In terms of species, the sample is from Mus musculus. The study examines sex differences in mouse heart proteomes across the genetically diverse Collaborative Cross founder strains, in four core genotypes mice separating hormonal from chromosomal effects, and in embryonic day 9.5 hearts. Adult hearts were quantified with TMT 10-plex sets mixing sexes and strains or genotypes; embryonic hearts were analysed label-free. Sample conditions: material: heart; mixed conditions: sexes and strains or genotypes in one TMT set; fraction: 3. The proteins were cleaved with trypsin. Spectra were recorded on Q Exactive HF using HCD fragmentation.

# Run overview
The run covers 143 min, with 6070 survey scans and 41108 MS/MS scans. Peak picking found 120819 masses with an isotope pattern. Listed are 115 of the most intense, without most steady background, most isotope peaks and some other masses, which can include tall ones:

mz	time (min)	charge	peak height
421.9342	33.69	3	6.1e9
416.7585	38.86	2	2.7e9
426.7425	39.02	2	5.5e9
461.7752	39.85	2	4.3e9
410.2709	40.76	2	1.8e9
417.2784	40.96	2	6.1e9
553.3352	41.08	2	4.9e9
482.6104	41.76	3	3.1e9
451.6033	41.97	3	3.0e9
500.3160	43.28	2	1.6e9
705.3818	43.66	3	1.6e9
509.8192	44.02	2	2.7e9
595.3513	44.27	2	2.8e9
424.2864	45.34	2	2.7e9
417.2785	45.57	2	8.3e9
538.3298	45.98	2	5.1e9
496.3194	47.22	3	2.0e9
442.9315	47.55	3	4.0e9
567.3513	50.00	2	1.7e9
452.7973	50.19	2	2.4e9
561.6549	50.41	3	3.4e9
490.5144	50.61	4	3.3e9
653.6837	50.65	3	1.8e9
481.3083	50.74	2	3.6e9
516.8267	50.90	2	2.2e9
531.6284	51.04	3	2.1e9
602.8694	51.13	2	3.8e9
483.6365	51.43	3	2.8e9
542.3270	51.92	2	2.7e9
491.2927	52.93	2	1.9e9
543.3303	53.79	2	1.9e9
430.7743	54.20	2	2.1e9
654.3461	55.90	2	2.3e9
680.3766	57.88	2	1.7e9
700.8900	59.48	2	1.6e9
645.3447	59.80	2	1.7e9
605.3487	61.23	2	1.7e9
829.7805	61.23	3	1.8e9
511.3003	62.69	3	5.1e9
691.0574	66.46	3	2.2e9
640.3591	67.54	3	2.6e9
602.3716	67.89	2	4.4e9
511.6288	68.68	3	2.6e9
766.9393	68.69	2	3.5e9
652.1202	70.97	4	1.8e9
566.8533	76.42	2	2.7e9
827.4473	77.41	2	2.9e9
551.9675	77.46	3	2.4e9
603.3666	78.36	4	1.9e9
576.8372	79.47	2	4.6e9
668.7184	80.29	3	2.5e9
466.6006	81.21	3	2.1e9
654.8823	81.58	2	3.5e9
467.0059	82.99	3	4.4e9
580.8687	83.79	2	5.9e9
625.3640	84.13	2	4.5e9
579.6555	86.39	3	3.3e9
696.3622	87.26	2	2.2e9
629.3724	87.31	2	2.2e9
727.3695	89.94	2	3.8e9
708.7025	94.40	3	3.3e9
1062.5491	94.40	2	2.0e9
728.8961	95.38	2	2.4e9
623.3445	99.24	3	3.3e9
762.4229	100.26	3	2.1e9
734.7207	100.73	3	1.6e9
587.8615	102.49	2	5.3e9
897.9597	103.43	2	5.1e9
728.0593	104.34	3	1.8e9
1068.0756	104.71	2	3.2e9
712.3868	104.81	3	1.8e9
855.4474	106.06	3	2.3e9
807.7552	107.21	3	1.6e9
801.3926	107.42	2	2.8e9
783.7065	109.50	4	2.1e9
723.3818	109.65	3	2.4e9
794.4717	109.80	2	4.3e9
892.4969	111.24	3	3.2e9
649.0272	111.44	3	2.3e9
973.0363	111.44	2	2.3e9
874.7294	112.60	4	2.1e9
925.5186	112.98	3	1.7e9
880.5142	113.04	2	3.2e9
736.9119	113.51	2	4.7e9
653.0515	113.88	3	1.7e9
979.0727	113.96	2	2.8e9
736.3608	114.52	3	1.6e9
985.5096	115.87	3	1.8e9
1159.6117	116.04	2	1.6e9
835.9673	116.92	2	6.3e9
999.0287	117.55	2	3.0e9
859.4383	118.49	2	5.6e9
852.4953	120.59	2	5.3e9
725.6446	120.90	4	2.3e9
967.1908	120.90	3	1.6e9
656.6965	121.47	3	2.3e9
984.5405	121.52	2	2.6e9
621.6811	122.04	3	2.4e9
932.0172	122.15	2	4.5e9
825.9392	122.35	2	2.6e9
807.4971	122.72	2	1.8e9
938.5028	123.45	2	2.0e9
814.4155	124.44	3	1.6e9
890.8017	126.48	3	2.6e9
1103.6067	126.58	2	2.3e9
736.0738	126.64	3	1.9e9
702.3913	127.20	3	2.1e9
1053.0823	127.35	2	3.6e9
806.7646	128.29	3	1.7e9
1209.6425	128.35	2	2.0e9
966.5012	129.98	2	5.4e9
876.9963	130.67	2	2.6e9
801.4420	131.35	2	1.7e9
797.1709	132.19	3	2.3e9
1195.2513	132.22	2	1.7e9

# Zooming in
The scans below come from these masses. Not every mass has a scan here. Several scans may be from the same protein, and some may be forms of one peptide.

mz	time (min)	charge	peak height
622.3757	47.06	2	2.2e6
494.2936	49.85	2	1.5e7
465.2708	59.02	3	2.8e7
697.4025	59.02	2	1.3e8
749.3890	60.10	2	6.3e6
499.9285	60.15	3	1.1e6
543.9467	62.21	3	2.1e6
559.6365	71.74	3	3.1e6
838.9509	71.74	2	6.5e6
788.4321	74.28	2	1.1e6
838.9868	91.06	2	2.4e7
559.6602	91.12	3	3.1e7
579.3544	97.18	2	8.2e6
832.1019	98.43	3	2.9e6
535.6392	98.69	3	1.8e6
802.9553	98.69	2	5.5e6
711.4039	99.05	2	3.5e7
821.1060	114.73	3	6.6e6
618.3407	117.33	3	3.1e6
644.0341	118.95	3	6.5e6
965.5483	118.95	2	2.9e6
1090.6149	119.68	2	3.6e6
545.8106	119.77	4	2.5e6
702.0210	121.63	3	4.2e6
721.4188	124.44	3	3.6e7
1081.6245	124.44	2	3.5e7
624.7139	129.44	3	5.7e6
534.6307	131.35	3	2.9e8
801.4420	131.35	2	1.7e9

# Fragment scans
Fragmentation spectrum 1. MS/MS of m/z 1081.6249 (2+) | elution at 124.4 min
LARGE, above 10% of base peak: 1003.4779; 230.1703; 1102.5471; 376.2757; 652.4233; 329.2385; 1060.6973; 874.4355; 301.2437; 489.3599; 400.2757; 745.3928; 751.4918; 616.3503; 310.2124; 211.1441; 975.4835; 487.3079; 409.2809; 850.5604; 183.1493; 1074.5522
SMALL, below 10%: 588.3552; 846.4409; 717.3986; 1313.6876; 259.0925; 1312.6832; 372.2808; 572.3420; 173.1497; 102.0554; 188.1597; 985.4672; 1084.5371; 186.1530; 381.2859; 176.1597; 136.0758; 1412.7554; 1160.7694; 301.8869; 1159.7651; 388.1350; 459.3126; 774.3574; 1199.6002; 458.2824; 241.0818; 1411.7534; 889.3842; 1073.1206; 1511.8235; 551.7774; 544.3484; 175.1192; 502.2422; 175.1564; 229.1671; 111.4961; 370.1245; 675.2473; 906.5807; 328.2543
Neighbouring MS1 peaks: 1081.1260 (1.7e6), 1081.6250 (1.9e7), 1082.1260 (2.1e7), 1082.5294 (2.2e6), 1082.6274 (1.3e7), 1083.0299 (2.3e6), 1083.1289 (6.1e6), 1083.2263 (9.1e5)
Top hit: [+229.1629]-VASEEEEVPLVVYLK[+229.1629]
Estimated probability: 99%
Source protein: Synaptopodin (Synpo, Q8CC35)
Assigned peaks:
376.2757 y1
489.3599 y2
652.4233 y3
751.4918 y4
850.5604 y5
1060.6973 y7
1159.7651 y8
329.2385 b1
400.2757 b2
487.3079 b3
616.3503 b4
745.3928 b5
874.4355 b6
1003.4779 b7
1102.5471 b8
1199.6002 b9
1312.6832 b10
1411.7534 b11
985.4672 b7-H2O
1084.5371 b8-H2O
301.2437 a1
372.2808 a2
459.3126 a3
588.3552 a4
717.3986 a5
846.4409 a6
975.4835 a7
1074.5522 a8
183.1493 int(PL-CO)
211.1441 int(PL)
241.0818 int(EE-H2O)
259.0925 int(EE)
310.2124 int(VPL)
370.1245 int(EEE-H2O)
388.1350 int(EEE)
409.2809 int(VPLV)
572.3420 int(PLVVY)
102.0554 imm(E)
136.0758 imm(Y)
230.1703 intact tag
1160.7694 y8 isotope
1313.6876 b10 isotope
1412.7554 b11 isotope

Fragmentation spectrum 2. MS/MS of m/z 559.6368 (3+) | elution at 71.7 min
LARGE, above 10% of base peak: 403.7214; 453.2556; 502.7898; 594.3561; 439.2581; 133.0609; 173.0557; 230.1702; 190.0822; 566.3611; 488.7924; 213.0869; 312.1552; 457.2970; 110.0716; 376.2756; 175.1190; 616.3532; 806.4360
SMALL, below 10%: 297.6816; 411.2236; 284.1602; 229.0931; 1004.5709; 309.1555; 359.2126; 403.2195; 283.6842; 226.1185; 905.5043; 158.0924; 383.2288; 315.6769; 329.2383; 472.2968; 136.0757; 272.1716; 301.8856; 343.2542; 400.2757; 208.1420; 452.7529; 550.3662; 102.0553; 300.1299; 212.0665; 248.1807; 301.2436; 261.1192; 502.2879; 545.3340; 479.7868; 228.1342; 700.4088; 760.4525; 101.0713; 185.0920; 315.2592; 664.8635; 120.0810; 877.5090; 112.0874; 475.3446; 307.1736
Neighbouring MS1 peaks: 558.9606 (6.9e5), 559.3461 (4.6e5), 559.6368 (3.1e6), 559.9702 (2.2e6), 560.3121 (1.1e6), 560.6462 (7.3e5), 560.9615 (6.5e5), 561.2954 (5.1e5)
Top hit: [+229.1629]-VAGHPDVVINNAAGN
Estimated probability: 99%
Source protein: 2,4-dienoyl-CoA reductase [(3E)-enoyl-CoA-producing], mitochondrial (Decr1, Q9CQ62)
Assigned peaks:
133.0609 y1
190.0822 y2
261.1192 y3
329.2383 b1
400.2757 b2
457.2970 b3
594.3561 b4
297.6816 b4^2
806.4360 b6
403.7214 b6^2
905.5043 b7
453.2556 b7^2
1004.5709 b8
502.7898 b8^2
616.3532 b10^2
173.0557 y2-NH3
664.8635 b11-NH3^2
301.2436 a1
566.3611 a4
877.5090 a7
185.0920 int(PD-CO)
213.0869 int(PD)
228.1342 int(IN)
229.0931 int(NN)
300.1299 int(NNA)
312.1552 int(PDV)
411.2236 int(PDVV)
110.0716 imm(H)
230.1702 intact tag

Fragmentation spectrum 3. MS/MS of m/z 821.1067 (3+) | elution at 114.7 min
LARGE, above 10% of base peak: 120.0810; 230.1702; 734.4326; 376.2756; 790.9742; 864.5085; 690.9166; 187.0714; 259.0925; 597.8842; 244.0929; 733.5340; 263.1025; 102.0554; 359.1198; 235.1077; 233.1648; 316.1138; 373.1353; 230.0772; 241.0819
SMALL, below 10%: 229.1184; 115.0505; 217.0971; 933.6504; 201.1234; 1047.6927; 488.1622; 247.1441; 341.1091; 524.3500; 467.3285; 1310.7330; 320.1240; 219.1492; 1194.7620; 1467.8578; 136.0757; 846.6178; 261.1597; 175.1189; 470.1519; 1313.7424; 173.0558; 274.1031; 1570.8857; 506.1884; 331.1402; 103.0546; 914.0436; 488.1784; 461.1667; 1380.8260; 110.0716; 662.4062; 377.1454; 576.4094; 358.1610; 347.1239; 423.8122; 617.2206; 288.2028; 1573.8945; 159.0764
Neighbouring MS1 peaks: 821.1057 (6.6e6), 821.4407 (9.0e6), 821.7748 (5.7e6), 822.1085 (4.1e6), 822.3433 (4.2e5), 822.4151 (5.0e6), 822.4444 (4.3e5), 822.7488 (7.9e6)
Top hit: FDGGEEVFLSGEFNSLK[+229.1629]K[+229.1629]
Estimated probability: 99%
Source protein: 2,4-dienoyl-CoA reductase [(3E)-enoyl-CoA-producing], mitochondrial (Decr1, Q9CQ62)
Assigned peaks:
376.2756 y1
733.5340 y2
846.6178 y3
423.8122 y3^2
933.6504 y4
467.3285 y4^2
1047.6927 y5
524.3500 y5^2
1194.7620 y6
597.8842 y6^2
662.4062 y7^2
1380.8260 y8
690.9166 y8^2
1467.8578 y9
734.4326 y9^2
790.9742 y10^2
864.5085 y11^2
914.0436 y12^2
263.1025 b2
320.1240 b3
377.1454 b4
506.1884 b5
488.1784 b5-H2O
617.2206 b6-H2O
235.1077 a2
115.0505 int(GG)
159.0764 int(GE-CO)
173.0558 int(DG)
187.0714 int(GE)
201.1234 int(LS)
219.1492 int(VF-CO)
229.1184 int(EV)
230.0772 int(DGG)
233.1648 int(FL-CO)
241.0819 int(EE-H2O)
244.0929 int(GGE)
247.1441 int(VF)
259.0925 int(EE)
261.1597 int(FL)
274.1031 int(SGE)
316.1138 int(GEE)
358.1610 int(EEV)
359.1198 int(DGGE)
373.1353 int(GGEE)
102.0554 imm(E)
120.0810 imm(F)
230.1702 intact tag

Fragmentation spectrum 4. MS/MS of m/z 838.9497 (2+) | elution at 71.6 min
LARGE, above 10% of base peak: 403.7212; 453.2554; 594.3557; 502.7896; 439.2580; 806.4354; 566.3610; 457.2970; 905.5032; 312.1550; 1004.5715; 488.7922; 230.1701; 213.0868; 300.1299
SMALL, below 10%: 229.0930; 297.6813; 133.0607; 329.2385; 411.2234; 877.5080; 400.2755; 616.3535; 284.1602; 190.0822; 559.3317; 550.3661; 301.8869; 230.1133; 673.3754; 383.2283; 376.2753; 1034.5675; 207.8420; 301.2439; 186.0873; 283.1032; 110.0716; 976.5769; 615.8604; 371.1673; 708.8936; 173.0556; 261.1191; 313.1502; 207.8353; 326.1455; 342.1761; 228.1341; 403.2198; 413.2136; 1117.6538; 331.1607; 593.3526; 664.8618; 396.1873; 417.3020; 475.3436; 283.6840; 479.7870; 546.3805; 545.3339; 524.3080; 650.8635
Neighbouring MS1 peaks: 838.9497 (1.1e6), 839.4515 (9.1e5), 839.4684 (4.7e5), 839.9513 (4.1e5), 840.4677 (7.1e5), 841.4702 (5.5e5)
Same neutral mass as scan 2, at another charge and at about the same time. Shared peaks include scan 2's b7, b7^2, b8, b8^2, b10^2, y1, y2 and y3.
Top hit: [+229.1629]-VAGHPDVVINNAAGN
Estimated probability: 99%
Source protein: 2,4-dienoyl-CoA reductase [(3E)-enoyl-CoA-producing], mitochondrial (Decr1, Q9CQ62)
Assigned peaks:
133.0607 y1
190.0822 y2
261.1191 y3
329.2385 b1
400.2755 b2
457.2970 b3
594.3557 b4
806.4354 b6
905.5032 b7
453.2554 b7^2
1004.5715 b8
502.7896 b8^2
1117.6538 b9
559.3317 b9^2
616.3535 b10^2
673.3754 b11^2
708.8936 b12^2
173.0556 y2-NH3
664.8618 b11-NH3^2
301.2439 a1
566.3610 a4
877.5080 a7
976.5769 a8
186.0873 int(NA)
213.0868 int(PD)
228.1341 int(IN)
229.0930 int(NN)
300.1299 int(NNA)
312.1550 int(PDV)
342.1761 int(INN)
371.1673 int(NNAA)
411.2234 int(PDVV)
413.2136 int(INNA)
524.3080 int(PDVVI)
110.0716 imm(H)
230.1701 intact tag

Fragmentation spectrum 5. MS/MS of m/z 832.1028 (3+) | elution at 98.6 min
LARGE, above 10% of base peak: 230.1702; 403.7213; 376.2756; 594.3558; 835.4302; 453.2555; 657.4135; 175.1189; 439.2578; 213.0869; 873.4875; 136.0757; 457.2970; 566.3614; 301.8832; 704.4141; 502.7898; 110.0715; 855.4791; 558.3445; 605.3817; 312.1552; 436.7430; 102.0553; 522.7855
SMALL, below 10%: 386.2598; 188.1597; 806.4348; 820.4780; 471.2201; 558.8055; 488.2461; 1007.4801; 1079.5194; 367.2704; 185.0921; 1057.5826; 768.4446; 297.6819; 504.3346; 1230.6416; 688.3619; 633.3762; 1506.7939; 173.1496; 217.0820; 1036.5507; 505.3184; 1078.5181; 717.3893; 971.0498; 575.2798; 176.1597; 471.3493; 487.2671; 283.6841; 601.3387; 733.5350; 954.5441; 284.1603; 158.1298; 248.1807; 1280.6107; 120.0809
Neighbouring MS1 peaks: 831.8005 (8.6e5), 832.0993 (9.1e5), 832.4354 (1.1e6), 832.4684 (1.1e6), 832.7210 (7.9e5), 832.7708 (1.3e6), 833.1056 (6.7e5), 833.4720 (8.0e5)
Against scan 2, the neutral mass is about 817.40 Da heavier. Shared peaks include scan 2's b3, b4, b4^2, b6, b6^2, b7^2 and b8^2. Moved by the same mass: that scan's y2 to 1007.4801 (y9 here), y3 to 1078.5181 (y10 here).
Top hit: [+229.1629]-VAGHPDVVINNAAGN[+0.9840]FISPSER
Estimated probability: 98%
Source protein: 2,4-dienoyl-CoA reductase [(3E)-enoyl-CoA-producing], mitochondrial (Decr1, Q9CQ62)
Assigned peaks:
175.1189 y1
488.2461 y4
575.2798 y5
688.3619 y6
835.4302 y7
1007.4801 y9
1078.5181 y10
457.2970 b3
594.3558 b4
297.6819 b4^2
806.4348 b6
403.7213 b6^2
453.2555 b7^2
502.7898 b8^2
471.2201 y4-NH3
566.3614 a4
312.1552 int(PDV)
102.0553 imm(E)
110.0715 imm(H)
120.0809 imm(F)
230.1702 intact tag

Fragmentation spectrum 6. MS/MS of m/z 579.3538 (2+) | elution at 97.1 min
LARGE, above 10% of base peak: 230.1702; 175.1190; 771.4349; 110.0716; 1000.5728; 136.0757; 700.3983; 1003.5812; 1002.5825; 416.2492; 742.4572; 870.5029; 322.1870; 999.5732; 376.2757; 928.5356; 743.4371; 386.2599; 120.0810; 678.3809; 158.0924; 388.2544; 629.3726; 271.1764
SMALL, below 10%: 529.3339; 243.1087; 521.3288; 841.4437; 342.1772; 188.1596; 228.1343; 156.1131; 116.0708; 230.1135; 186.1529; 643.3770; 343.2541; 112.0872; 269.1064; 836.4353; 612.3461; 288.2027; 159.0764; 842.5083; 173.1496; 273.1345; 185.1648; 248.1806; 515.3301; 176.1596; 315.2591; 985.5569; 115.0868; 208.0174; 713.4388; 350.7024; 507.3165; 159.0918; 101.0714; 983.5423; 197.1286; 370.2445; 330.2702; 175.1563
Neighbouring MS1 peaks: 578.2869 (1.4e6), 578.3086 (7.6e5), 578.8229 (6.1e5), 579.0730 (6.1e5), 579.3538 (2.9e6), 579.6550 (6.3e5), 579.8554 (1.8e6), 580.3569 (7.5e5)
Top hit: [+229.1629]-WINGAVIR
Estimated probability: 99%
Source protein: 2,4-dienoyl-CoA reductase [(3E)-enoyl-CoA-producing], mitochondrial (Decr1, Q9CQ62)
Assigned peaks:
175.1190 y1
288.2027 y2
515.3301 y5
629.3726 y6
742.4572 y7
416.2492 b1
529.3339 b2
643.3770 b3
700.3983 b4
771.4349 b5
870.5029 b6
158.0924 y1-NH3
271.1764 y2-NH3
370.2445 y3-NH3
612.3461 y6-NH3
388.2544 a1
743.4371 a5
842.5083 a6
228.1343 int(GAV)
243.1087 int(NGA)
342.1772 int(NGAV)
112.0872 imm(R-NH3)
159.0918 imm(W)
230.1702 intact tag

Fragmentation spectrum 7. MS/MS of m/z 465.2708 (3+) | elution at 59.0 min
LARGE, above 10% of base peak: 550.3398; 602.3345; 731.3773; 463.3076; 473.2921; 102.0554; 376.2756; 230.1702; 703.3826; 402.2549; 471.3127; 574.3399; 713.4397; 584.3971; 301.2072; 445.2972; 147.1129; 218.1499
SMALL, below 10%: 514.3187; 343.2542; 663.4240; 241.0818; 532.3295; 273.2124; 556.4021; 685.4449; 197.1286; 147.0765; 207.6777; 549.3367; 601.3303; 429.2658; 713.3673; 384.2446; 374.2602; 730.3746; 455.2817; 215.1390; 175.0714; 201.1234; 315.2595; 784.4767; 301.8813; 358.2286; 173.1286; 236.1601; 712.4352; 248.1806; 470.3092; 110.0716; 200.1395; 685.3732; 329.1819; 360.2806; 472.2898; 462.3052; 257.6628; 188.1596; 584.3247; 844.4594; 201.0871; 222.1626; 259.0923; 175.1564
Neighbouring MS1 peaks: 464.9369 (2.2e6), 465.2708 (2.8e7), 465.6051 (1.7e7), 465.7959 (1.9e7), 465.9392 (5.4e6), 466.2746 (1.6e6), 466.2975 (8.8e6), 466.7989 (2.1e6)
Top hit: [+229.1629]-ATAEEISSK[+229.1629]
Estimated probability: 99%
Source protein: 2,4-dienoyl-CoA reductase [(3E)-enoyl-CoA-producing], mitochondrial (Decr1, Q9CQ62)
Assigned peaks:
376.2756 y1
463.3076 y2
550.3398 y3
663.4240 y4
301.2072 b1
402.2549 b2
473.2921 b3
602.3345 b4
731.3773 b5
844.4594 b6
532.3295 y3-H2O
384.2446 b2-H2O
455.2817 b3-H2O
584.3247 b4-H2O
713.3673 b5-H2O
273.2124 a1
374.2602 a2
445.2972 a3
574.3399 a4
703.3826 a5
147.0765 int(SS-CO)
173.1286 int(IS-CO)
175.0714 int(SS)
201.0871 int(AE)
201.1234 int(IS)
241.0818 int(EE-H2O)
259.0923 int(EE)
102.0554 imm(E)
230.1702 intact tag

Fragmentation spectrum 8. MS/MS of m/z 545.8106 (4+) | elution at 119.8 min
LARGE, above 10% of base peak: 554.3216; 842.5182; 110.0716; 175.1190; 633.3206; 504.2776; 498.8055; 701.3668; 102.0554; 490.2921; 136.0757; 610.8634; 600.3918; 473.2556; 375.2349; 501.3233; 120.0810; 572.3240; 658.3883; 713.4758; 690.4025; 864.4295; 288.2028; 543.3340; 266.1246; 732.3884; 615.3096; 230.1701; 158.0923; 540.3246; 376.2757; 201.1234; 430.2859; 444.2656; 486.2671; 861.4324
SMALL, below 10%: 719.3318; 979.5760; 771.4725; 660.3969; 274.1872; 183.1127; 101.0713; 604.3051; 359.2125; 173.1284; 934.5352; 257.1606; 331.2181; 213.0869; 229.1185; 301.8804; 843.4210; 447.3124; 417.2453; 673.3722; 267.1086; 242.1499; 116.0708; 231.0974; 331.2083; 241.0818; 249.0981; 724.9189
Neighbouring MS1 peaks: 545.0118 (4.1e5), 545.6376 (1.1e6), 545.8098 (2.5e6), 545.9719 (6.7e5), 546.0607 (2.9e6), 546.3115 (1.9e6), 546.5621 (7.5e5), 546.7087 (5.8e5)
Top hit: [+229.1629]-TVAVLEHQLVEVEETVR
Estimated probability: 99%
Source protein: Tripartite motif-containing protein 72 (Trim72, Q1XH17)
Assigned peaks:
175.1190 y1
274.1872 y2
375.2349 y3
504.2776 y4
633.3206 y5
732.3884 y6
861.4324 y7
331.2181 b1
430.2859 b2
501.3233 b3
600.3918 b4
713.4758 b5
842.5182 b6
979.5760 b7
490.2921 b7^2
554.3216 b8^2
610.8634 b9^2
660.3969 b10^2
724.9189 b11^2
158.0923 y1-NH3
257.1606 y2-NH3
486.2671 y4-H2O
615.3096 y5-H2O
843.4210 y7-H2O
173.1284 int(TV-CO)
183.1127 int(TV-H2O)
201.1234 int(TV)
213.0869 int(ET-H2O)
229.1185 int(VE)
231.0974 int(ET)
242.1499 int(QL)
249.0981 int(EH-H2O)
266.1246 int(HQ)
267.1086 int(EH)
101.0713 imm(Q)
102.0554 imm(E)
110.0716 imm(H)
230.1701 intact tag

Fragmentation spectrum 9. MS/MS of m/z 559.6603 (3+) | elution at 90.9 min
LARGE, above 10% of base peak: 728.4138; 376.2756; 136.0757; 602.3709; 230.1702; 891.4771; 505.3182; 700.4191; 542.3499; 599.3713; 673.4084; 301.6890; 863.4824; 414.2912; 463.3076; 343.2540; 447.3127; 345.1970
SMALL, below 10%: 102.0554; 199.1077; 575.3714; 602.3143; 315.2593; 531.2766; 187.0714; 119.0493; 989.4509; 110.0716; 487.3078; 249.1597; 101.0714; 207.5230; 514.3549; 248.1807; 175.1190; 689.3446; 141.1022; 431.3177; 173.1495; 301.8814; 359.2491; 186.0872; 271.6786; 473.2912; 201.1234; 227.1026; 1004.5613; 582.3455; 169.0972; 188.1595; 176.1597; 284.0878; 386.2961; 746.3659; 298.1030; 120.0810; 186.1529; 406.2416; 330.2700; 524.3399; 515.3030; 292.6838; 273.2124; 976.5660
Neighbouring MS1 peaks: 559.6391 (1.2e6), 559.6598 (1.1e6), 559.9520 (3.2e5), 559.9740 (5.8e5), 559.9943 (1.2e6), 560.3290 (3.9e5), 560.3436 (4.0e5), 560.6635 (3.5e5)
Top hit: [+229.1629]-LAQGEYIAPEK[+229.1629]
Estimated probability: 99%
Source protein: Long-chain-fatty-acid--CoA ligase 1 (Acsl1, P41216) (or a close relative)
Assigned peaks:
376.2756 y1
505.3182 y2
602.3709 y3
301.6890 y3^2
673.4084 y4
343.2540 b1
414.2912 b2
542.3499 b3
599.3713 b4
728.4138 b5
891.4771 b6
1004.5613 b7
359.2491 y1-NH3
487.3078 y2-H2O
292.6838 y3-H2O^2
524.3399 b3-H2O
582.3455 b4-NH3
315.2593 a1
386.2961 a2
514.3549 a3
700.4191 a5
863.4824 a6
976.5660 a7
141.1022 int(AP-CO)
169.0972 int(AP)
186.0872 int(QG)
187.0714 int(GE)
199.1077 int(PE-CO)
227.1026 int(PE)
101.0714 imm(Q)
102.0554 imm(E)
136.0757 imm(Y)
230.1702 intact tag

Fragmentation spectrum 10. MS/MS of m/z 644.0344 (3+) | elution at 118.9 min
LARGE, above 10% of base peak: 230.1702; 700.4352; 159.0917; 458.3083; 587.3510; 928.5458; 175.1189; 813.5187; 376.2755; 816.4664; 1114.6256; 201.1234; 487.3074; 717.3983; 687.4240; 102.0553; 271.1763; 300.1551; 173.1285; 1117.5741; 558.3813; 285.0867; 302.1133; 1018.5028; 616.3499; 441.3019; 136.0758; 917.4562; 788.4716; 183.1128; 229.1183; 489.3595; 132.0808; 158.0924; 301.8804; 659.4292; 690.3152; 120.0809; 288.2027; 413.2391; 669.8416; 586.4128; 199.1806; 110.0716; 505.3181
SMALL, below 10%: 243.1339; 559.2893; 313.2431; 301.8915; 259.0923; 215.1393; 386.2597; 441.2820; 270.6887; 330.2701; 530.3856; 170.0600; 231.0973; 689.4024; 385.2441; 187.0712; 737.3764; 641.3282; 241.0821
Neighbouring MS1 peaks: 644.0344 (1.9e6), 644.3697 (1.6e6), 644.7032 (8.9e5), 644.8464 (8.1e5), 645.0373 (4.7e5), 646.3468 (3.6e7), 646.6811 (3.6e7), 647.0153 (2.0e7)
Top hit: VTK[+229.1629]EEWDIIEGLIR
Estimated probability: 99%
Source protein: 2,4-dienoyl-CoA reductase [(3E)-enoyl-CoA-producing], mitochondrial (Decr1, Q9CQ62)
Assigned peaks:
175.1189 y1
288.2027 y2
458.3083 y4
587.3510 y5
700.4352 y6
813.5187 y7
928.5458 y8
1114.6256 y9
201.1234 b2
558.3813 b3
687.4240 b4
816.4664 b5
1117.5741 b7
559.2893 b7^2
158.0924 y1-NH3
271.1763 y2-NH3
441.2820 y4-NH3
183.1128 b2-H2O
270.6887 b3-H2O^2
173.1285 a2
530.3856 a3
659.4292 a4
788.4716 a5
187.0712 int(EG)
215.1393 int(IE-CO)
229.1183 int(DI)
231.0973 int(EE-CO)
241.0821 int(EE-H2O)
243.1339 int(IE)
259.0923 int(EE)
300.1551 int(IEG)
302.1133 int(WD)
413.2391 int(IIEG)
487.3074 int(K[+229.1629]E)
616.3499 int(K[+229.1629]EE)
717.3983 int(TK[+229.1629]EE)
102.0553 imm(E)
159.0917 imm(W)
230.1702 intact tag

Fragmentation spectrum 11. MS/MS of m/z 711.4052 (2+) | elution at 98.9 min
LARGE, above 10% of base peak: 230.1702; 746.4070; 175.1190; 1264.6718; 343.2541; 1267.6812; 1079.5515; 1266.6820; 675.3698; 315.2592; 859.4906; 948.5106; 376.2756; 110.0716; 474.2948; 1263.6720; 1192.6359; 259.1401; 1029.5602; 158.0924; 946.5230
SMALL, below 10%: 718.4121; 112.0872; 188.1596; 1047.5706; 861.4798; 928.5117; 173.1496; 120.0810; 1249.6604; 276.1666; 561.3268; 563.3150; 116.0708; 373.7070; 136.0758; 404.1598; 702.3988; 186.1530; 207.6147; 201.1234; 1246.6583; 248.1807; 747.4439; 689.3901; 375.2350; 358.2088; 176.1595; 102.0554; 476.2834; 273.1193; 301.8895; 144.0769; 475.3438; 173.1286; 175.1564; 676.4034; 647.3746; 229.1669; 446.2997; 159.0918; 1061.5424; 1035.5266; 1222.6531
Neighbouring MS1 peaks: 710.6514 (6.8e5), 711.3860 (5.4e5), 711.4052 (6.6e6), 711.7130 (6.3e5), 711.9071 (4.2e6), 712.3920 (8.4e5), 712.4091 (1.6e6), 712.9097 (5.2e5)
Top hit: [+229.1629]-LMSNALSTVTR
Estimated probability: 99%
Source protein: Mitochondrial carrier homolog 1 (Mtch1, Q791T5)
Assigned peaks:
175.1190 y1
276.1666 y2
375.2350 y3
476.2834 y4
563.3150 y5
676.4034 y6
861.4798 y8
948.5106 y9
1079.5515 y10
343.2541 b1
474.2948 b2
561.3268 b3
675.3698 b4
746.4070 b5
859.4906 b6
946.5230 b7
1047.5706 b8
158.0924 y1-NH3
259.1401 y2-NH3
358.2088 y3-NH3
1061.5424 y10-H2O
928.5117 b7-H2O
1029.5602 b8-H2O
315.2592 a1
446.2997 a2
647.3746 a4
718.4121 a5
702.3988 precursor-H2O^2
173.1286 int(LS-CO)
201.1234 int(LS)
273.1193 int(SNA)
404.1598 int(MSNA)
112.0872 imm(R-NH3)
230.1702 intact tag

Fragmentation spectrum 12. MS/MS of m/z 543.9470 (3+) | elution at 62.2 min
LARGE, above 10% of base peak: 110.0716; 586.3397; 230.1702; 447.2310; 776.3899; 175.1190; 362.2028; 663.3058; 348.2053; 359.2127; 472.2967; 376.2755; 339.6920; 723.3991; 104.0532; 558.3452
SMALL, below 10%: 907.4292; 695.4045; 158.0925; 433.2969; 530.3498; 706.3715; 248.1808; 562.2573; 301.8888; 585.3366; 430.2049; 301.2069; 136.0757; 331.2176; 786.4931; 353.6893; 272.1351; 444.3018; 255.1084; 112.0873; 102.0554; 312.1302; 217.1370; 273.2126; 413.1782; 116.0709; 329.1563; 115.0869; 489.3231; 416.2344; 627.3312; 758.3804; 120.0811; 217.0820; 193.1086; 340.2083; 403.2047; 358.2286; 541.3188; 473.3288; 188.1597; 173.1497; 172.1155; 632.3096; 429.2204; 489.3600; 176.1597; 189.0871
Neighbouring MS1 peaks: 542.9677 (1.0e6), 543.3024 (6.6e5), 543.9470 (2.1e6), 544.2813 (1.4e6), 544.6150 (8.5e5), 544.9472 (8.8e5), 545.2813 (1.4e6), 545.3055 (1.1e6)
Top hit: [+229.1629]-ELNHMLTDTGNR
Estimated probability: 99%
Source protein: Protein S100-A16 (S100a16, Q9D708)
Assigned peaks:
175.1190 y1
447.2310 y4
562.2573 y5
663.3058 y6
776.3899 y7
907.4292 y8
359.2127 b1
472.2967 b2
586.3397 b3
723.3991 b4
362.2028 b4^2
158.0925 y1-NH3
272.1351 y2-NH3
329.1563 y3-NH3
429.2204 y4-H2O
430.2049 y4-NH3
758.3804 y7-H2O
706.3715 b4-NH3
353.6893 b4-NH3^2
331.2176 a1
444.3018 a2
558.3452 a3
695.4045 a4
189.0871 int(TD-CO)
217.0820 int(TD)
102.0554 imm(E)
104.0532 imm(M)
110.0716 imm(H)
112.0873 imm(R-NH3)
230.1702 intact tag

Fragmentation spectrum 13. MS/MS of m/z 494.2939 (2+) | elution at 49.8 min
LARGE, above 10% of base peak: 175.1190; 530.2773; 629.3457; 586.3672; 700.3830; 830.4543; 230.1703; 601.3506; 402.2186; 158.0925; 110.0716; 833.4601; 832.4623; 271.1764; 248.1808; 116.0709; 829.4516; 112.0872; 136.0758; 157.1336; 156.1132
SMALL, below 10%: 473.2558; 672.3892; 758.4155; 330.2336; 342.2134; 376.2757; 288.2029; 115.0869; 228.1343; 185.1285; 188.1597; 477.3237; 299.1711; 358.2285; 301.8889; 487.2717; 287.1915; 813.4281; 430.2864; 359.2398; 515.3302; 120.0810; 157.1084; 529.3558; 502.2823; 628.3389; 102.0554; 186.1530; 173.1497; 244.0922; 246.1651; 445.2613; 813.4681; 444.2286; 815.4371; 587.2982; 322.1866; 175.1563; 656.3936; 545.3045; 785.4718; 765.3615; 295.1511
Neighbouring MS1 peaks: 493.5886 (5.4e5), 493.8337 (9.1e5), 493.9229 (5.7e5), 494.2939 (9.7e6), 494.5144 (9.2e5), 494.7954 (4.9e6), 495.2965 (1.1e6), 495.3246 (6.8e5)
Top hit: [+229.1629]-GDAGVALR
Estimated probability: 99%
Source protein: Tripartite motif-containing protein 72 (Trim72, Q1XH17)
Assigned peaks:
175.1190 y1
288.2029 y2
359.2398 y3
515.3302 y5
586.3672 y6
287.1915 b1
402.2186 b2
473.2558 b3
530.2773 b4
629.3457 b5
700.3830 b6
813.4681 b7
157.1084 y1-H2O
158.0925 y1-NH3
271.1764 y2-NH3
342.2134 y3-NH3
445.2613 a3
502.2823 a4
601.3506 a5
672.3892 a6
785.4718 a7
157.1336 int(AL-CO)
185.1285 int(AL)
228.1343 int(AGV)
244.0922 int(DAG)
299.1711 int(AGVA)
112.0872 imm(R-NH3)
230.1703 intact tag

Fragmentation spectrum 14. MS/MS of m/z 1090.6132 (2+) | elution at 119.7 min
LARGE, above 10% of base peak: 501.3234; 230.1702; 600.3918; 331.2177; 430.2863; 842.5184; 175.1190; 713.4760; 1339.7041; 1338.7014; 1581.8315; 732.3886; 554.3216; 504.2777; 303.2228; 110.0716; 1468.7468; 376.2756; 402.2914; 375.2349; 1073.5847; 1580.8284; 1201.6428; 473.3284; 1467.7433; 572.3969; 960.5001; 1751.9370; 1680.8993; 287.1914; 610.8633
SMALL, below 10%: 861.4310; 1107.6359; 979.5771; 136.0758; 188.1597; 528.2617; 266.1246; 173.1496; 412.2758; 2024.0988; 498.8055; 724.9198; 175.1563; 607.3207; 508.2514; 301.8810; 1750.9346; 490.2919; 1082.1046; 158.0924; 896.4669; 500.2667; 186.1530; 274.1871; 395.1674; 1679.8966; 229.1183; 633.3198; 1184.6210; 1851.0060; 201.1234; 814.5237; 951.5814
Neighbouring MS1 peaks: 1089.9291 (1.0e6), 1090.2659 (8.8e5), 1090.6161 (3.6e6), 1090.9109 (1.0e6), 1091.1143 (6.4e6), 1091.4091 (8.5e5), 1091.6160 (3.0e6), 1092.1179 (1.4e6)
The same neutral mass as scan 8, in a different charge state and at about the same time. The peaks in common include that scan's b11^2, y1, y2, y3, y4, y5, y6 and y7.
Top hit: [+229.1629]-TVAVLEHQLVEVEETVR
Estimated probability: 99%
Source protein: Tripartite motif-containing protein 72 (Trim72, Q1XH17)
Assigned peaks:
175.1190 y1
274.1871 y2
375.2349 y3
504.2777 y4
633.3198 y5
732.3886 y6
861.4310 y7
960.5001 y8
1073.5847 y9
1201.6428 y10
1338.7014 y11
1467.7433 y12
1580.8284 y13
1679.8966 y14
1750.9346 y15
331.2177 b1
430.2863 b2
501.3234 b3
600.3918 b4
713.4760 b5
842.5184 b6
979.5771 b7
1107.6359 b8
554.3216 b8^2
610.8633 b9^2
724.9198 b11^2
158.0924 y1-NH3
1184.6210 y10-NH3
412.2758 b2-H2O
303.2228 a1
402.2914 a2
473.3284 a3
572.3969 a4
814.5237 a6
951.5814 a7
1082.1046 precursor-NH3^2
201.1234 int(TV)
229.1183 int(VE)
266.1246 int(HQ)
395.1674 int(EHQ)
508.2514 int(LEHQ)
110.0716 imm(H)
230.1702 intact tag
1339.7041 y11 isotope
1468.7468 y12 isotope
1581.8315 y13 isotope
1751.9370 y15 isotope

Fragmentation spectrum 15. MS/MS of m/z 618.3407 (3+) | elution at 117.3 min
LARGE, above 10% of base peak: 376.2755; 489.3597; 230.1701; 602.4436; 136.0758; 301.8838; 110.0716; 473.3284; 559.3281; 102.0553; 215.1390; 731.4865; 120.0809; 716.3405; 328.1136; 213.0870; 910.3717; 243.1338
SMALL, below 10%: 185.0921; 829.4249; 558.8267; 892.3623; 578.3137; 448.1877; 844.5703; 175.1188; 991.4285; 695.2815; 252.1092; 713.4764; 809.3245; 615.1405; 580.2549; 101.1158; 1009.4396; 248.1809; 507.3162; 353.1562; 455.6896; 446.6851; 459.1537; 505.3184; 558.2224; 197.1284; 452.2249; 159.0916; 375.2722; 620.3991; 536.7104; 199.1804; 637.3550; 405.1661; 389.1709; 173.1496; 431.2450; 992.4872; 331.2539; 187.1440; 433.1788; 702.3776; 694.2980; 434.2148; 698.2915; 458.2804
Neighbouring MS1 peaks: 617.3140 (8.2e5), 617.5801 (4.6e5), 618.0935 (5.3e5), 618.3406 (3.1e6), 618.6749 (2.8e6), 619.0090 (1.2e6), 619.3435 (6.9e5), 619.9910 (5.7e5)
Top hit: DPDMVHNTVLELIK[+229.1629]
Estimated probability: 99%
Source protein: 2,4-dienoyl-CoA reductase [(3E)-enoyl-CoA-producing], mitochondrial (Decr1, Q9CQ62)
Assigned peaks:
376.2755 y1
489.3597 y2
602.4436 y3
731.4865 y4
844.5703 y5
213.0870 b2
328.1136 b3
459.1537 b4
558.2224 b5
695.2815 b6
809.3245 b7
405.1661 b7^2
910.3717 b8
455.6896 b8^2
1009.4396 b9
713.4764 y4-H2O
892.3623 b8-H2O
446.6851 b8-H2O^2
991.4285 b9-H2O
185.0921 a2
215.1390 int(LE-CO)
243.1338 int(LE)
252.1092 int(HN)
353.1562 int(HNT)
452.2249 int(VHNT)
580.2549 int(PDMVH)
694.2980 int(PDMVHN)
102.0553 imm(E)
110.0716 imm(H)
230.1701 intact tag

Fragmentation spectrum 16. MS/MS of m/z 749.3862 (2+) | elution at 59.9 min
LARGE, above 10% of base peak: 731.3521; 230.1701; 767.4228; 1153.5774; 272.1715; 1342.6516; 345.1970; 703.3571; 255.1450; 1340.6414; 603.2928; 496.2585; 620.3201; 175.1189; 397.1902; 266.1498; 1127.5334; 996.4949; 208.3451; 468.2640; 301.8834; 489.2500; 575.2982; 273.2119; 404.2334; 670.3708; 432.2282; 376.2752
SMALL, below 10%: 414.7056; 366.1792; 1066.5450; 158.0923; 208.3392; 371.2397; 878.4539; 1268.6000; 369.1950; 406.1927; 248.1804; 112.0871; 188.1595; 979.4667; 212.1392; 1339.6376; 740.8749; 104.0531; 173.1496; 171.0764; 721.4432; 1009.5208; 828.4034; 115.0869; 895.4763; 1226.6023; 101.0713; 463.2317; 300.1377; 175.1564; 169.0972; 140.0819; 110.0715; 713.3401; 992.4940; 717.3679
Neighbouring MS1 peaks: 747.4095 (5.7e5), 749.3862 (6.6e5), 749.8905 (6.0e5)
Top hit: [+229.1629]-DSGNQPPAMVPR
Estimated probability: 99%
Source protein: Glutathione S-transferase kappa 1 (Gstk1, Q9DCM2)
Assigned peaks:
175.1189 y1
272.1715 y2
371.2397 y3
670.3708 y6
767.4228 y7
895.4763 y8
1009.5208 y9
1066.5450 y10
1153.5774 y11
345.1970 b1
432.2282 b2
489.2500 b3
603.2928 b4
731.3521 b5
828.4034 b6
996.4949 b8
1127.5334 b9
1226.6023 b10
158.0923 y1-NH3
255.1450 y2-NH3
878.4539 y8-NH3
992.4940 y9-NH3
713.3401 b5-H2O
979.4667 b8-NH3
404.2334 a2
575.2982 a4
703.3571 a5
740.8749 precursor-NH3^2
169.0972 int(PA)
266.1498 int(PPA)
300.1377 int(PAM)
397.1902 int(PPAM)
496.2585 int(PPAMV)
101.0713 imm(Q)
104.0531 imm(M)
112.0871 imm(R-NH3)
230.1701 intact tag

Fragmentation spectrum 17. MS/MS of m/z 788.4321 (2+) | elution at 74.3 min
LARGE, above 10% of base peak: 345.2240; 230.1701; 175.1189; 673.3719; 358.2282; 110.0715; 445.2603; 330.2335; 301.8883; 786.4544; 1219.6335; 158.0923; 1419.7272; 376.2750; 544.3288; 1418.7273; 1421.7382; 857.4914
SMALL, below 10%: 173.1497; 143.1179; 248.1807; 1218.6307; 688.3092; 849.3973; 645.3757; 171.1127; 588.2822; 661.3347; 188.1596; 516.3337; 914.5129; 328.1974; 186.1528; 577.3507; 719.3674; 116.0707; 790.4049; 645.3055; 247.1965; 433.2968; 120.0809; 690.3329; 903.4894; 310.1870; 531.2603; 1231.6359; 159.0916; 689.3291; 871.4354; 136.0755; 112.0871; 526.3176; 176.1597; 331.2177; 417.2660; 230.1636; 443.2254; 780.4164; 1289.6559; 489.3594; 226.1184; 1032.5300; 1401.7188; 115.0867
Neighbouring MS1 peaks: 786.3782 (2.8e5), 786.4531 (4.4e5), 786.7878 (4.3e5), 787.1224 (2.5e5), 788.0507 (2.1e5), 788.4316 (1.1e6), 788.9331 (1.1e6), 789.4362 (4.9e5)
Top hit: [+229.1629]-QSVEIAGTTDGIR
Estimated probability: 99%
Source protein: Long-chain-fatty-acid--CoA ligase 1 (Acsl1, P41216)
Assigned peaks:
175.1189 y1
345.2240 y3
719.3674 y7
790.4049 y8
903.4894 y9
1032.5300 y10
1218.6307 y12
358.2282 b1
445.2603 b2
544.3288 b3
673.3719 b4
786.4544 b5
857.4914 b6
914.5129 b7
1231.6359 b10
158.0923 y1-NH3
328.1974 y3-NH3
443.2254 y4-NH3
526.3176 b3-H2O
330.2335 a1
417.2660 a2
516.3337 a3
645.3757 a4
143.1179 int(GI-CO)
171.1127 int(GI)
112.0871 imm(R-NH3)
230.1701 intact tag

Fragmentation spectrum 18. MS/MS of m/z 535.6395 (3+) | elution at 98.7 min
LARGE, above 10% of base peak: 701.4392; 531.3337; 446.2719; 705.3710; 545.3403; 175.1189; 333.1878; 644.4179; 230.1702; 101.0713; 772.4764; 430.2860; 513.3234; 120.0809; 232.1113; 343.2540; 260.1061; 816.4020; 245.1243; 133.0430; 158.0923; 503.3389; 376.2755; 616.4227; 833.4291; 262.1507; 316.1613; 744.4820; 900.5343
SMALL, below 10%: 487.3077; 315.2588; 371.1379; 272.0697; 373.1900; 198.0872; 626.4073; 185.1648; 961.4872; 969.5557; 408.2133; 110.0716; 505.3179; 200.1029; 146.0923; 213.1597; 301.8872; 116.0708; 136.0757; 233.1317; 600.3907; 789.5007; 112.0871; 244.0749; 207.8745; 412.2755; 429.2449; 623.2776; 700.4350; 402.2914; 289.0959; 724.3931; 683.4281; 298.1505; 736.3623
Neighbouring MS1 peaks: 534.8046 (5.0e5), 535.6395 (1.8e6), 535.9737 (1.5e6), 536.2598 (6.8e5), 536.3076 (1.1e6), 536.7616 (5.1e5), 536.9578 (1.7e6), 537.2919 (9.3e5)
Top hit: [+229.1629]-LSTLGAQC[+57.0215]VIASR
Estimated probability: 99%
Source protein: 2,4-dienoyl-CoA reductase [(3E)-enoyl-CoA-producing], mitochondrial (Decr1, Q9CQ62)
Assigned peaks:
175.1189 y1
262.1507 y2
333.1878 y3
446.2719 y4
545.3403 y5
705.3710 y6
833.4291 y7
961.4872 y9
343.2540 b1
430.2860 b2
531.3337 b3
644.4179 b4
701.4392 b5
772.4764 b6
900.5343 b7
158.0923 y1-NH3
245.1243 y2-NH3
316.1613 y3-NH3
429.2449 y4-NH3
816.4020 y7-NH3
408.2133 y7-H2O^2
412.2755 b2-H2O
513.3234 b3-H2O
626.4073 b4-H2O
683.4281 b5-H2O
315.2588 a1
402.2914 a2
503.3389 a3
616.4227 a4
744.4820 a6
185.1648 int(VI-CO)
200.1029 int(AQ)
213.1597 int(VI)
232.1113 int(C[+57.0215]V-CO)
260.1061 int(C[+57.0215]V)
289.0959 int(QC[+57.0215])
373.1900 int(C[+57.0215]VI)
101.0713 imm(Q)
112.0871 imm(R-NH3)
133.0430 imm(C(cam))
230.1702 intact tag

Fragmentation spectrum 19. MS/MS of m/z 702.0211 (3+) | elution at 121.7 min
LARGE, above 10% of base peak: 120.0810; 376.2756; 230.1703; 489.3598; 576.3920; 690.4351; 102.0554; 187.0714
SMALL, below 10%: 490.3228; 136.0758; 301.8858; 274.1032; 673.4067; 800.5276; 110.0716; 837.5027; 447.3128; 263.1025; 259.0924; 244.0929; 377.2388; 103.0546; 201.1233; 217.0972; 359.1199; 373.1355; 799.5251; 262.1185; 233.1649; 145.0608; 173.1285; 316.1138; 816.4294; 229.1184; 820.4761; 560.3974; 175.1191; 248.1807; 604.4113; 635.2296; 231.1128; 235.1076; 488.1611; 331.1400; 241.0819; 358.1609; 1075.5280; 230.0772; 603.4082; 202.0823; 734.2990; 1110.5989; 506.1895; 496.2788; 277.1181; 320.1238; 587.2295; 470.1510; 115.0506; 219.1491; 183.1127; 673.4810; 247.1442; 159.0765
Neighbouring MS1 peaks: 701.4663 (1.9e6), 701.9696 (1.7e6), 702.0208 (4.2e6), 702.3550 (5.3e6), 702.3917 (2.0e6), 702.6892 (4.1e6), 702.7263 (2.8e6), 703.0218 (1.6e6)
Relative to scan 3, the neutral mass is about 357.26 Da lighter. Shared peaks include scan 3's b2, b3, b5 and y1. Shifted by that mass: that scan's y3 to 489.3598 (y2 here), y4 to 576.3920 (y3 here), y5 to 690.4351 (y4 here), y6 to 837.5027 (y5 here), y9 to 1110.5989 (y8 here).
Top hit: FDGGEEVFLSGEFNSLK[+229.1629]
Estimated probability: 99%
Source protein: 2,4-dienoyl-CoA reductase [(3E)-enoyl-CoA-producing], mitochondrial (Decr1, Q9CQ62)
Assigned peaks:
376.2756 y1
489.3598 y2
576.3920 y3
690.4351 y4
837.5027 y5
1110.5989 y8
263.1025 b2
320.1238 b3
506.1895 b5
635.2296 b6
734.2990 b7
673.4067 y4-NH3
820.4761 y5-NH3
235.1076 a2
115.0506 int(GG)
145.0608 int(SG)
159.0765 int(GE-CO)
173.1285 int(LS-CO)
183.1127 int(LS-H2O)
187.0714 int(GE)
201.1233 int(LS)
202.0823 int(NS)
219.1491 int(VF-CO)
229.1184 int(EV)
230.0772 int(DGG)
241.0819 int(EE-H2O)
244.0929 int(GGE)
247.1442 int(VF)
259.0924 int(EE)
262.1185 int(FN)
274.1032 int(SGE)
277.1181 int(EF)
316.1138 int(GEE)
358.1609 int(EEV)
359.1199 int(DGGE)
373.1355 int(GGEE)
102.0554 imm(E)
120.0810 imm(F)
230.1703 intact tag

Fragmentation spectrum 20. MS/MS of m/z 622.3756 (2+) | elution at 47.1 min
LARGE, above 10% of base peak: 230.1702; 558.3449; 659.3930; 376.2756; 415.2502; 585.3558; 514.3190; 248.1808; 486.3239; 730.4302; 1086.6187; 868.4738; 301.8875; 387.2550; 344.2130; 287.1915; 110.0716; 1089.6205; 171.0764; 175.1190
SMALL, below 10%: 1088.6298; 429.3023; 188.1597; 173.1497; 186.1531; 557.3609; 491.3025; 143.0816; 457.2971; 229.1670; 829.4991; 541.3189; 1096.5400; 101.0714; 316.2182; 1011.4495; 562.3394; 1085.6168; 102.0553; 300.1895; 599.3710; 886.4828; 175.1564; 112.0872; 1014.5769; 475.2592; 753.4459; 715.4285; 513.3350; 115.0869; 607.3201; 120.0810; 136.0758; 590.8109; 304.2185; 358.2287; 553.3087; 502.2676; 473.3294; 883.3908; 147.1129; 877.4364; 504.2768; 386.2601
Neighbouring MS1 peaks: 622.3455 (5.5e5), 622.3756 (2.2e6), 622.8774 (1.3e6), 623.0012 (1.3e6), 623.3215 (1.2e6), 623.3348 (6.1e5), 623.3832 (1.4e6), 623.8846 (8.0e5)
Top hit: [+229.1629]-GQVAPAN[+0.9840]K[+229.1629]
Estimated probability: 99%
Source protein: Synaptopodin (Synpo, Q8CC35)
Assigned peaks:
376.2756 y1
491.3025 y2
562.3394 y3
659.3930 y4
730.4302 y5
829.4991 y6
287.1915 b1
415.2502 b2
514.3190 b3
585.3558 b4
753.4459 b6
868.4738 b7
387.2550 a2
486.3239 a3
557.3609 a4
101.0714 imm(Q)
230.1702 intact tag

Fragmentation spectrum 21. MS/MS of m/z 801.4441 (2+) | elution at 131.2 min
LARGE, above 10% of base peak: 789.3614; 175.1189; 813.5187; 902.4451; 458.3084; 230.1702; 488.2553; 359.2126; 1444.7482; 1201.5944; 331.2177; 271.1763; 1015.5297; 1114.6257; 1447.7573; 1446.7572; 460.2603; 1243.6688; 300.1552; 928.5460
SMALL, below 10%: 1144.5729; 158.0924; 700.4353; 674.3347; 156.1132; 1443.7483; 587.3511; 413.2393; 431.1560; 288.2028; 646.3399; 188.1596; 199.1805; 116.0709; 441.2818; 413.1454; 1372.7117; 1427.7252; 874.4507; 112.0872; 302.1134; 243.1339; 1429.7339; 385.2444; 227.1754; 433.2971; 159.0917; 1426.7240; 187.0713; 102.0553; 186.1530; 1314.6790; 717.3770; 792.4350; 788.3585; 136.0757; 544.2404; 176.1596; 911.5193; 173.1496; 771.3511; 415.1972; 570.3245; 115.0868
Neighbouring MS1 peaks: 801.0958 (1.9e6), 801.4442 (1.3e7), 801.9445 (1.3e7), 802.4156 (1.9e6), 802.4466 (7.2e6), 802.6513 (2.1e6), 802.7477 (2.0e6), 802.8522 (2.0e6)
Relative to scan 10, this peptide measures about 328.21 Da lighter. Recurring here: scan 10's y1, y2, y4, y5, y6, y7, y8 and y9. Moved by the same mass: that scan's b4 to 359.2126 (b1 here), b5 to 488.2553 (b2 here), b7 to 789.3614 (b4 here).
Top hit: [+229.1629]-EEWDIIEGLIR
Estimated probability: 99%
Source protein: 2,4-dienoyl-CoA reductase [(3E)-enoyl-CoA-producing], mitochondrial (Decr1, Q9CQ62)
Assigned peaks:
175.1189 y1
288.2028 y2
458.3084 y4
587.3511 y5
700.4353 y6
813.5187 y7
928.5460 y8
1114.6257 y9
1243.6688 y10
359.2126 b1
488.2553 b2
674.3347 b3
789.3614 b4
902.4451 b5
1015.5297 b6
1144.5729 b7
1201.5944 b8
1314.6790 b9
158.0924 y1-NH3
271.1763 y2-NH3
441.2818 y4-NH3
570.3245 y5-NH3
911.5193 y8-NH3
771.3511 b4-H2O
331.2177 a1
460.2603 a2
646.3399 a3
874.4507 a5
792.4350 precursor-H2O^2
187.0713 int(EG)
199.1805 int(II-CO)
227.1754 int(II)
243.1339 int(IE)
300.1552 int(IEG)
302.1134 int(WD)
413.1454 int(EWD-H2O)
413.2393 int(IIEG)
415.1972 int(WDI)
431.1560 int(EWD)
544.2404 int(EWDI)
102.0553 imm(E)
112.0872 imm(R-NH3)
159.0917 imm(W)
230.1702 intact tag

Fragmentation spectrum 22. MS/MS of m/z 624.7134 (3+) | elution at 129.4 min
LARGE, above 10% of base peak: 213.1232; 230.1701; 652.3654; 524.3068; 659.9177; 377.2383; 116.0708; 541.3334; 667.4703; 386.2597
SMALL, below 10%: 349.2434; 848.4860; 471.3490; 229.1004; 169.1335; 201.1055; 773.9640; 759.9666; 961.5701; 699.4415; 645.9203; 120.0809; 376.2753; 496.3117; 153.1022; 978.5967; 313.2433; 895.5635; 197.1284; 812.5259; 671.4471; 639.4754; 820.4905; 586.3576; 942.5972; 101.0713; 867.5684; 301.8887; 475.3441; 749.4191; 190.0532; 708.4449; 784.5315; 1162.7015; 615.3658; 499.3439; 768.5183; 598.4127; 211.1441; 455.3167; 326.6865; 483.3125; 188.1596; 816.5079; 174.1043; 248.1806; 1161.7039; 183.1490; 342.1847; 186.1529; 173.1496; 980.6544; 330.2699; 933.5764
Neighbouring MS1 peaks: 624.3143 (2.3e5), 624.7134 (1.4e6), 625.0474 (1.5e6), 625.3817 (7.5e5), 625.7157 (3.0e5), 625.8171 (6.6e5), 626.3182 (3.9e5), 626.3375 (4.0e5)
Top hit: [+229.1629]-FFQPVLK[+229.1629]PMLPP
Estimated probability: 99%
Source protein: 2,4-dienoyl-CoA reductase [(3E)-enoyl-CoA-producing], mitochondrial (Decr1, Q9CQ62)
Assigned peaks:
116.0708 y1
213.1232 y2
377.2383 b1
524.3068 b2
652.3654 b3
749.4191 b4
848.4860 b5
961.5701 b6
659.9177 b7^2
708.4449 b8^2
773.9640 b9^2
699.4415 b8-H2O^2
349.2434 a1
496.3117 a2
820.4905 a5
933.5764 a6
169.1335 int(PV-CO)
183.1490 int(LP-CO)
197.1284 int(PV)
201.1055 int(PM-CO)
211.1441 int(LP)
229.1004 int(PM)
342.1847 int(PML)
455.3167 int(K[+229.1629]P)
471.3490 int(LK[+229.1629])
586.3576 int(K[+229.1629]PM)
667.4703 int(PVLK[+229.1629])
895.5635 int(PVLK[+229.1629]PM)
101.0713 imm(Q)
120.0809 imm(F)
230.1701 intact tag

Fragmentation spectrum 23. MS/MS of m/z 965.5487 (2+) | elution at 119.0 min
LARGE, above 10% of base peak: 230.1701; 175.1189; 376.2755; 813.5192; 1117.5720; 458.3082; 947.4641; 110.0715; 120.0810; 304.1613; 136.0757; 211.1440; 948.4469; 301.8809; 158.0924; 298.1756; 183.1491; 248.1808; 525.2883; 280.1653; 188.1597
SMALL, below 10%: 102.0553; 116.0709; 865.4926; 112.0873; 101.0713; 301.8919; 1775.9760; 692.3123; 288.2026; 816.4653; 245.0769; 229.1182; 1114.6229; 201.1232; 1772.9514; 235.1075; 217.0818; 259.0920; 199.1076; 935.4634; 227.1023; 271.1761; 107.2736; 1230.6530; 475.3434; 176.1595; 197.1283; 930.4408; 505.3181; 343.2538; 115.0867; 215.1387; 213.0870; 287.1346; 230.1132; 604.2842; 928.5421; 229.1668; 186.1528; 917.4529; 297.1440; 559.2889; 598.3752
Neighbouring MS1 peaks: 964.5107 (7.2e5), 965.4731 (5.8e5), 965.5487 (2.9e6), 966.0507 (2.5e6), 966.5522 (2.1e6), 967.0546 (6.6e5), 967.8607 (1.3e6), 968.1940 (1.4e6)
The same neutral mass as scan 10, in a different charge state and at about the same time. The peaks in common include scan 10's b7, b7^2, y1, y2, y4, y7, y8 and y9.
Top hit: VTK[+229.1629]EEWDIIEGLIR
Estimated probability: 99%
Source protein: 2,4-dienoyl-CoA reductase [(3E)-enoyl-CoA-producing], mitochondrial (Decr1, Q9CQ62)
Assigned peaks:
175.1189 y1
288.2026 y2
458.3082 y4
813.5192 y7
928.5421 y8
1114.6229 y9
865.4926 y12^2
201.1232 b2
816.4653 b5
1117.5720 b7
559.2889 b7^2
1230.6530 b8
158.0924 y1-NH3
271.1761 y2-NH3
102.0553 imm(E)
112.0873 imm(R-NH3)
230.1701 intact tag

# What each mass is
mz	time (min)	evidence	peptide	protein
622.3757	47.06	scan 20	[+229.1629]-GQVAPAN[+0.9840]K[+229.1629]	Synpo
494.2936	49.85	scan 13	[+229.1629]-GDAGVALR	Trim72
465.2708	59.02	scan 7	[+229.1629]-ATAEEISSK[+229.1629]	Decr1
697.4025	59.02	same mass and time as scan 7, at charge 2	[+229.1629]-ATAEEISSK[+229.1629]	Decr1
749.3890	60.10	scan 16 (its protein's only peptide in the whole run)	[+229.1629]-DSGNQPPAMVPR	Gstk1 (rests on one peptide)
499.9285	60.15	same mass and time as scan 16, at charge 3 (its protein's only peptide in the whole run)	[+229.1629]-DSGNQPPAMVPR	Gstk1 (rests on one peptide)
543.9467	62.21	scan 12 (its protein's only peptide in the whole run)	[+229.1629]-ELNHMLTDTGNR	S100a16 (rests on one peptide)
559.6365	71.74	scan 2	[+229.1629]-VAGHPDVVINNAAGN	Decr1
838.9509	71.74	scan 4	[+229.1629]-VAGHPDVVINNAAGN	Decr1
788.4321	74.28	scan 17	[+229.1629]-QSVEIAGTTDGIR	Acsl1
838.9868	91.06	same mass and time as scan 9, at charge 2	[+229.1629]-LAQGEYIAPEK[+229.1629]	Acsl1 (or a close relative)
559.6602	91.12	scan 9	[+229.1629]-LAQGEYIAPEK[+229.1629]	Acsl1 (or a close relative)
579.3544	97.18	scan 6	[+229.1629]-WINGAVIR	Decr1
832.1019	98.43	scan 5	[+229.1629]-VAGHPDVVINNAAGN[+0.9840]FISPSER	Decr1
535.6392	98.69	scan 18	[+229.1629]-LSTLGAQC[+57.0215]VIASR	Decr1
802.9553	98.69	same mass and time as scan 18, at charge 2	[+229.1629]-LSTLGAQC[+57.0215]VIASR	Decr1
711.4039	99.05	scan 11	[+229.1629]-LMSNALSTVTR	Mtch1
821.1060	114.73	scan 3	FDGGEEVFLSGEFNSLK[+229.1629]K[+229.1629]	Decr1
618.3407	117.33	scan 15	DPDMVHNTVLELIK[+229.1629]	Decr1
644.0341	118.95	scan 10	VTK[+229.1629]EEWDIIEGLIR	Decr1
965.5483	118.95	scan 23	VTK[+229.1629]EEWDIIEGLIR	Decr1
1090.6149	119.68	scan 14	[+229.1629]-TVAVLEHQLVEVEETVR	Trim72
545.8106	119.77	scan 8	[+229.1629]-TVAVLEHQLVEVEETVR	Trim72
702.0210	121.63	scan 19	FDGGEEVFLSGEFNSLK[+229.1629]	Decr1
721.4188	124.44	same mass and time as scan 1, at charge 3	[+229.1629]-VASEEEEVPLVVYLK[+229.1629]	Synpo
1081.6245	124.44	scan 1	[+229.1629]-VASEEEEVPLVVYLK[+229.1629]	Synpo
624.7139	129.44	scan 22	[+229.1629]-FFQPVLK[+229.1629]PMLPP	Decr1
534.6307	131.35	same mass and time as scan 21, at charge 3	[+229.1629]-EEWDIIEGLIR	Decr1
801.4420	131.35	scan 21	[+229.1629]-EEWDIIEGLIR	Decr1

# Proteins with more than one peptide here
- Scans 1 and 20: 2 peptides of Synaptopodin (Synpo, Q8CC35). These scans cover residues 256-270 and 587-594 of its 929 residues.
- Scans 2, 3, 4, 5, 6, 7, 10, 15, 18, 19, 21, 22 and 23: 11 peptides of 2,4-dienoyl-CoA reductase [(3E)-enoyl-CoA-producing], mitochondrial (Decr1, Q9CQ62). These scans cover residues 43-54, 79-91, 98-106, 120-155 and 291-330 of its 335 residues.
- Scans 8, 13 and 14: 2 peptides of Tripartite motif-containing protein 72 (Trim72, Q1XH17). These scans cover residues 150-166 and 199-206 of its 477 residues.
- Scans 9 and 17: 2 peptides of Long-chain-fatty-acid--CoA ligase 1 (Acsl1, P41216). These scans cover residues 60-72 and 563-573 of its 699 residues. 1 of the peptides could also come from a close relative.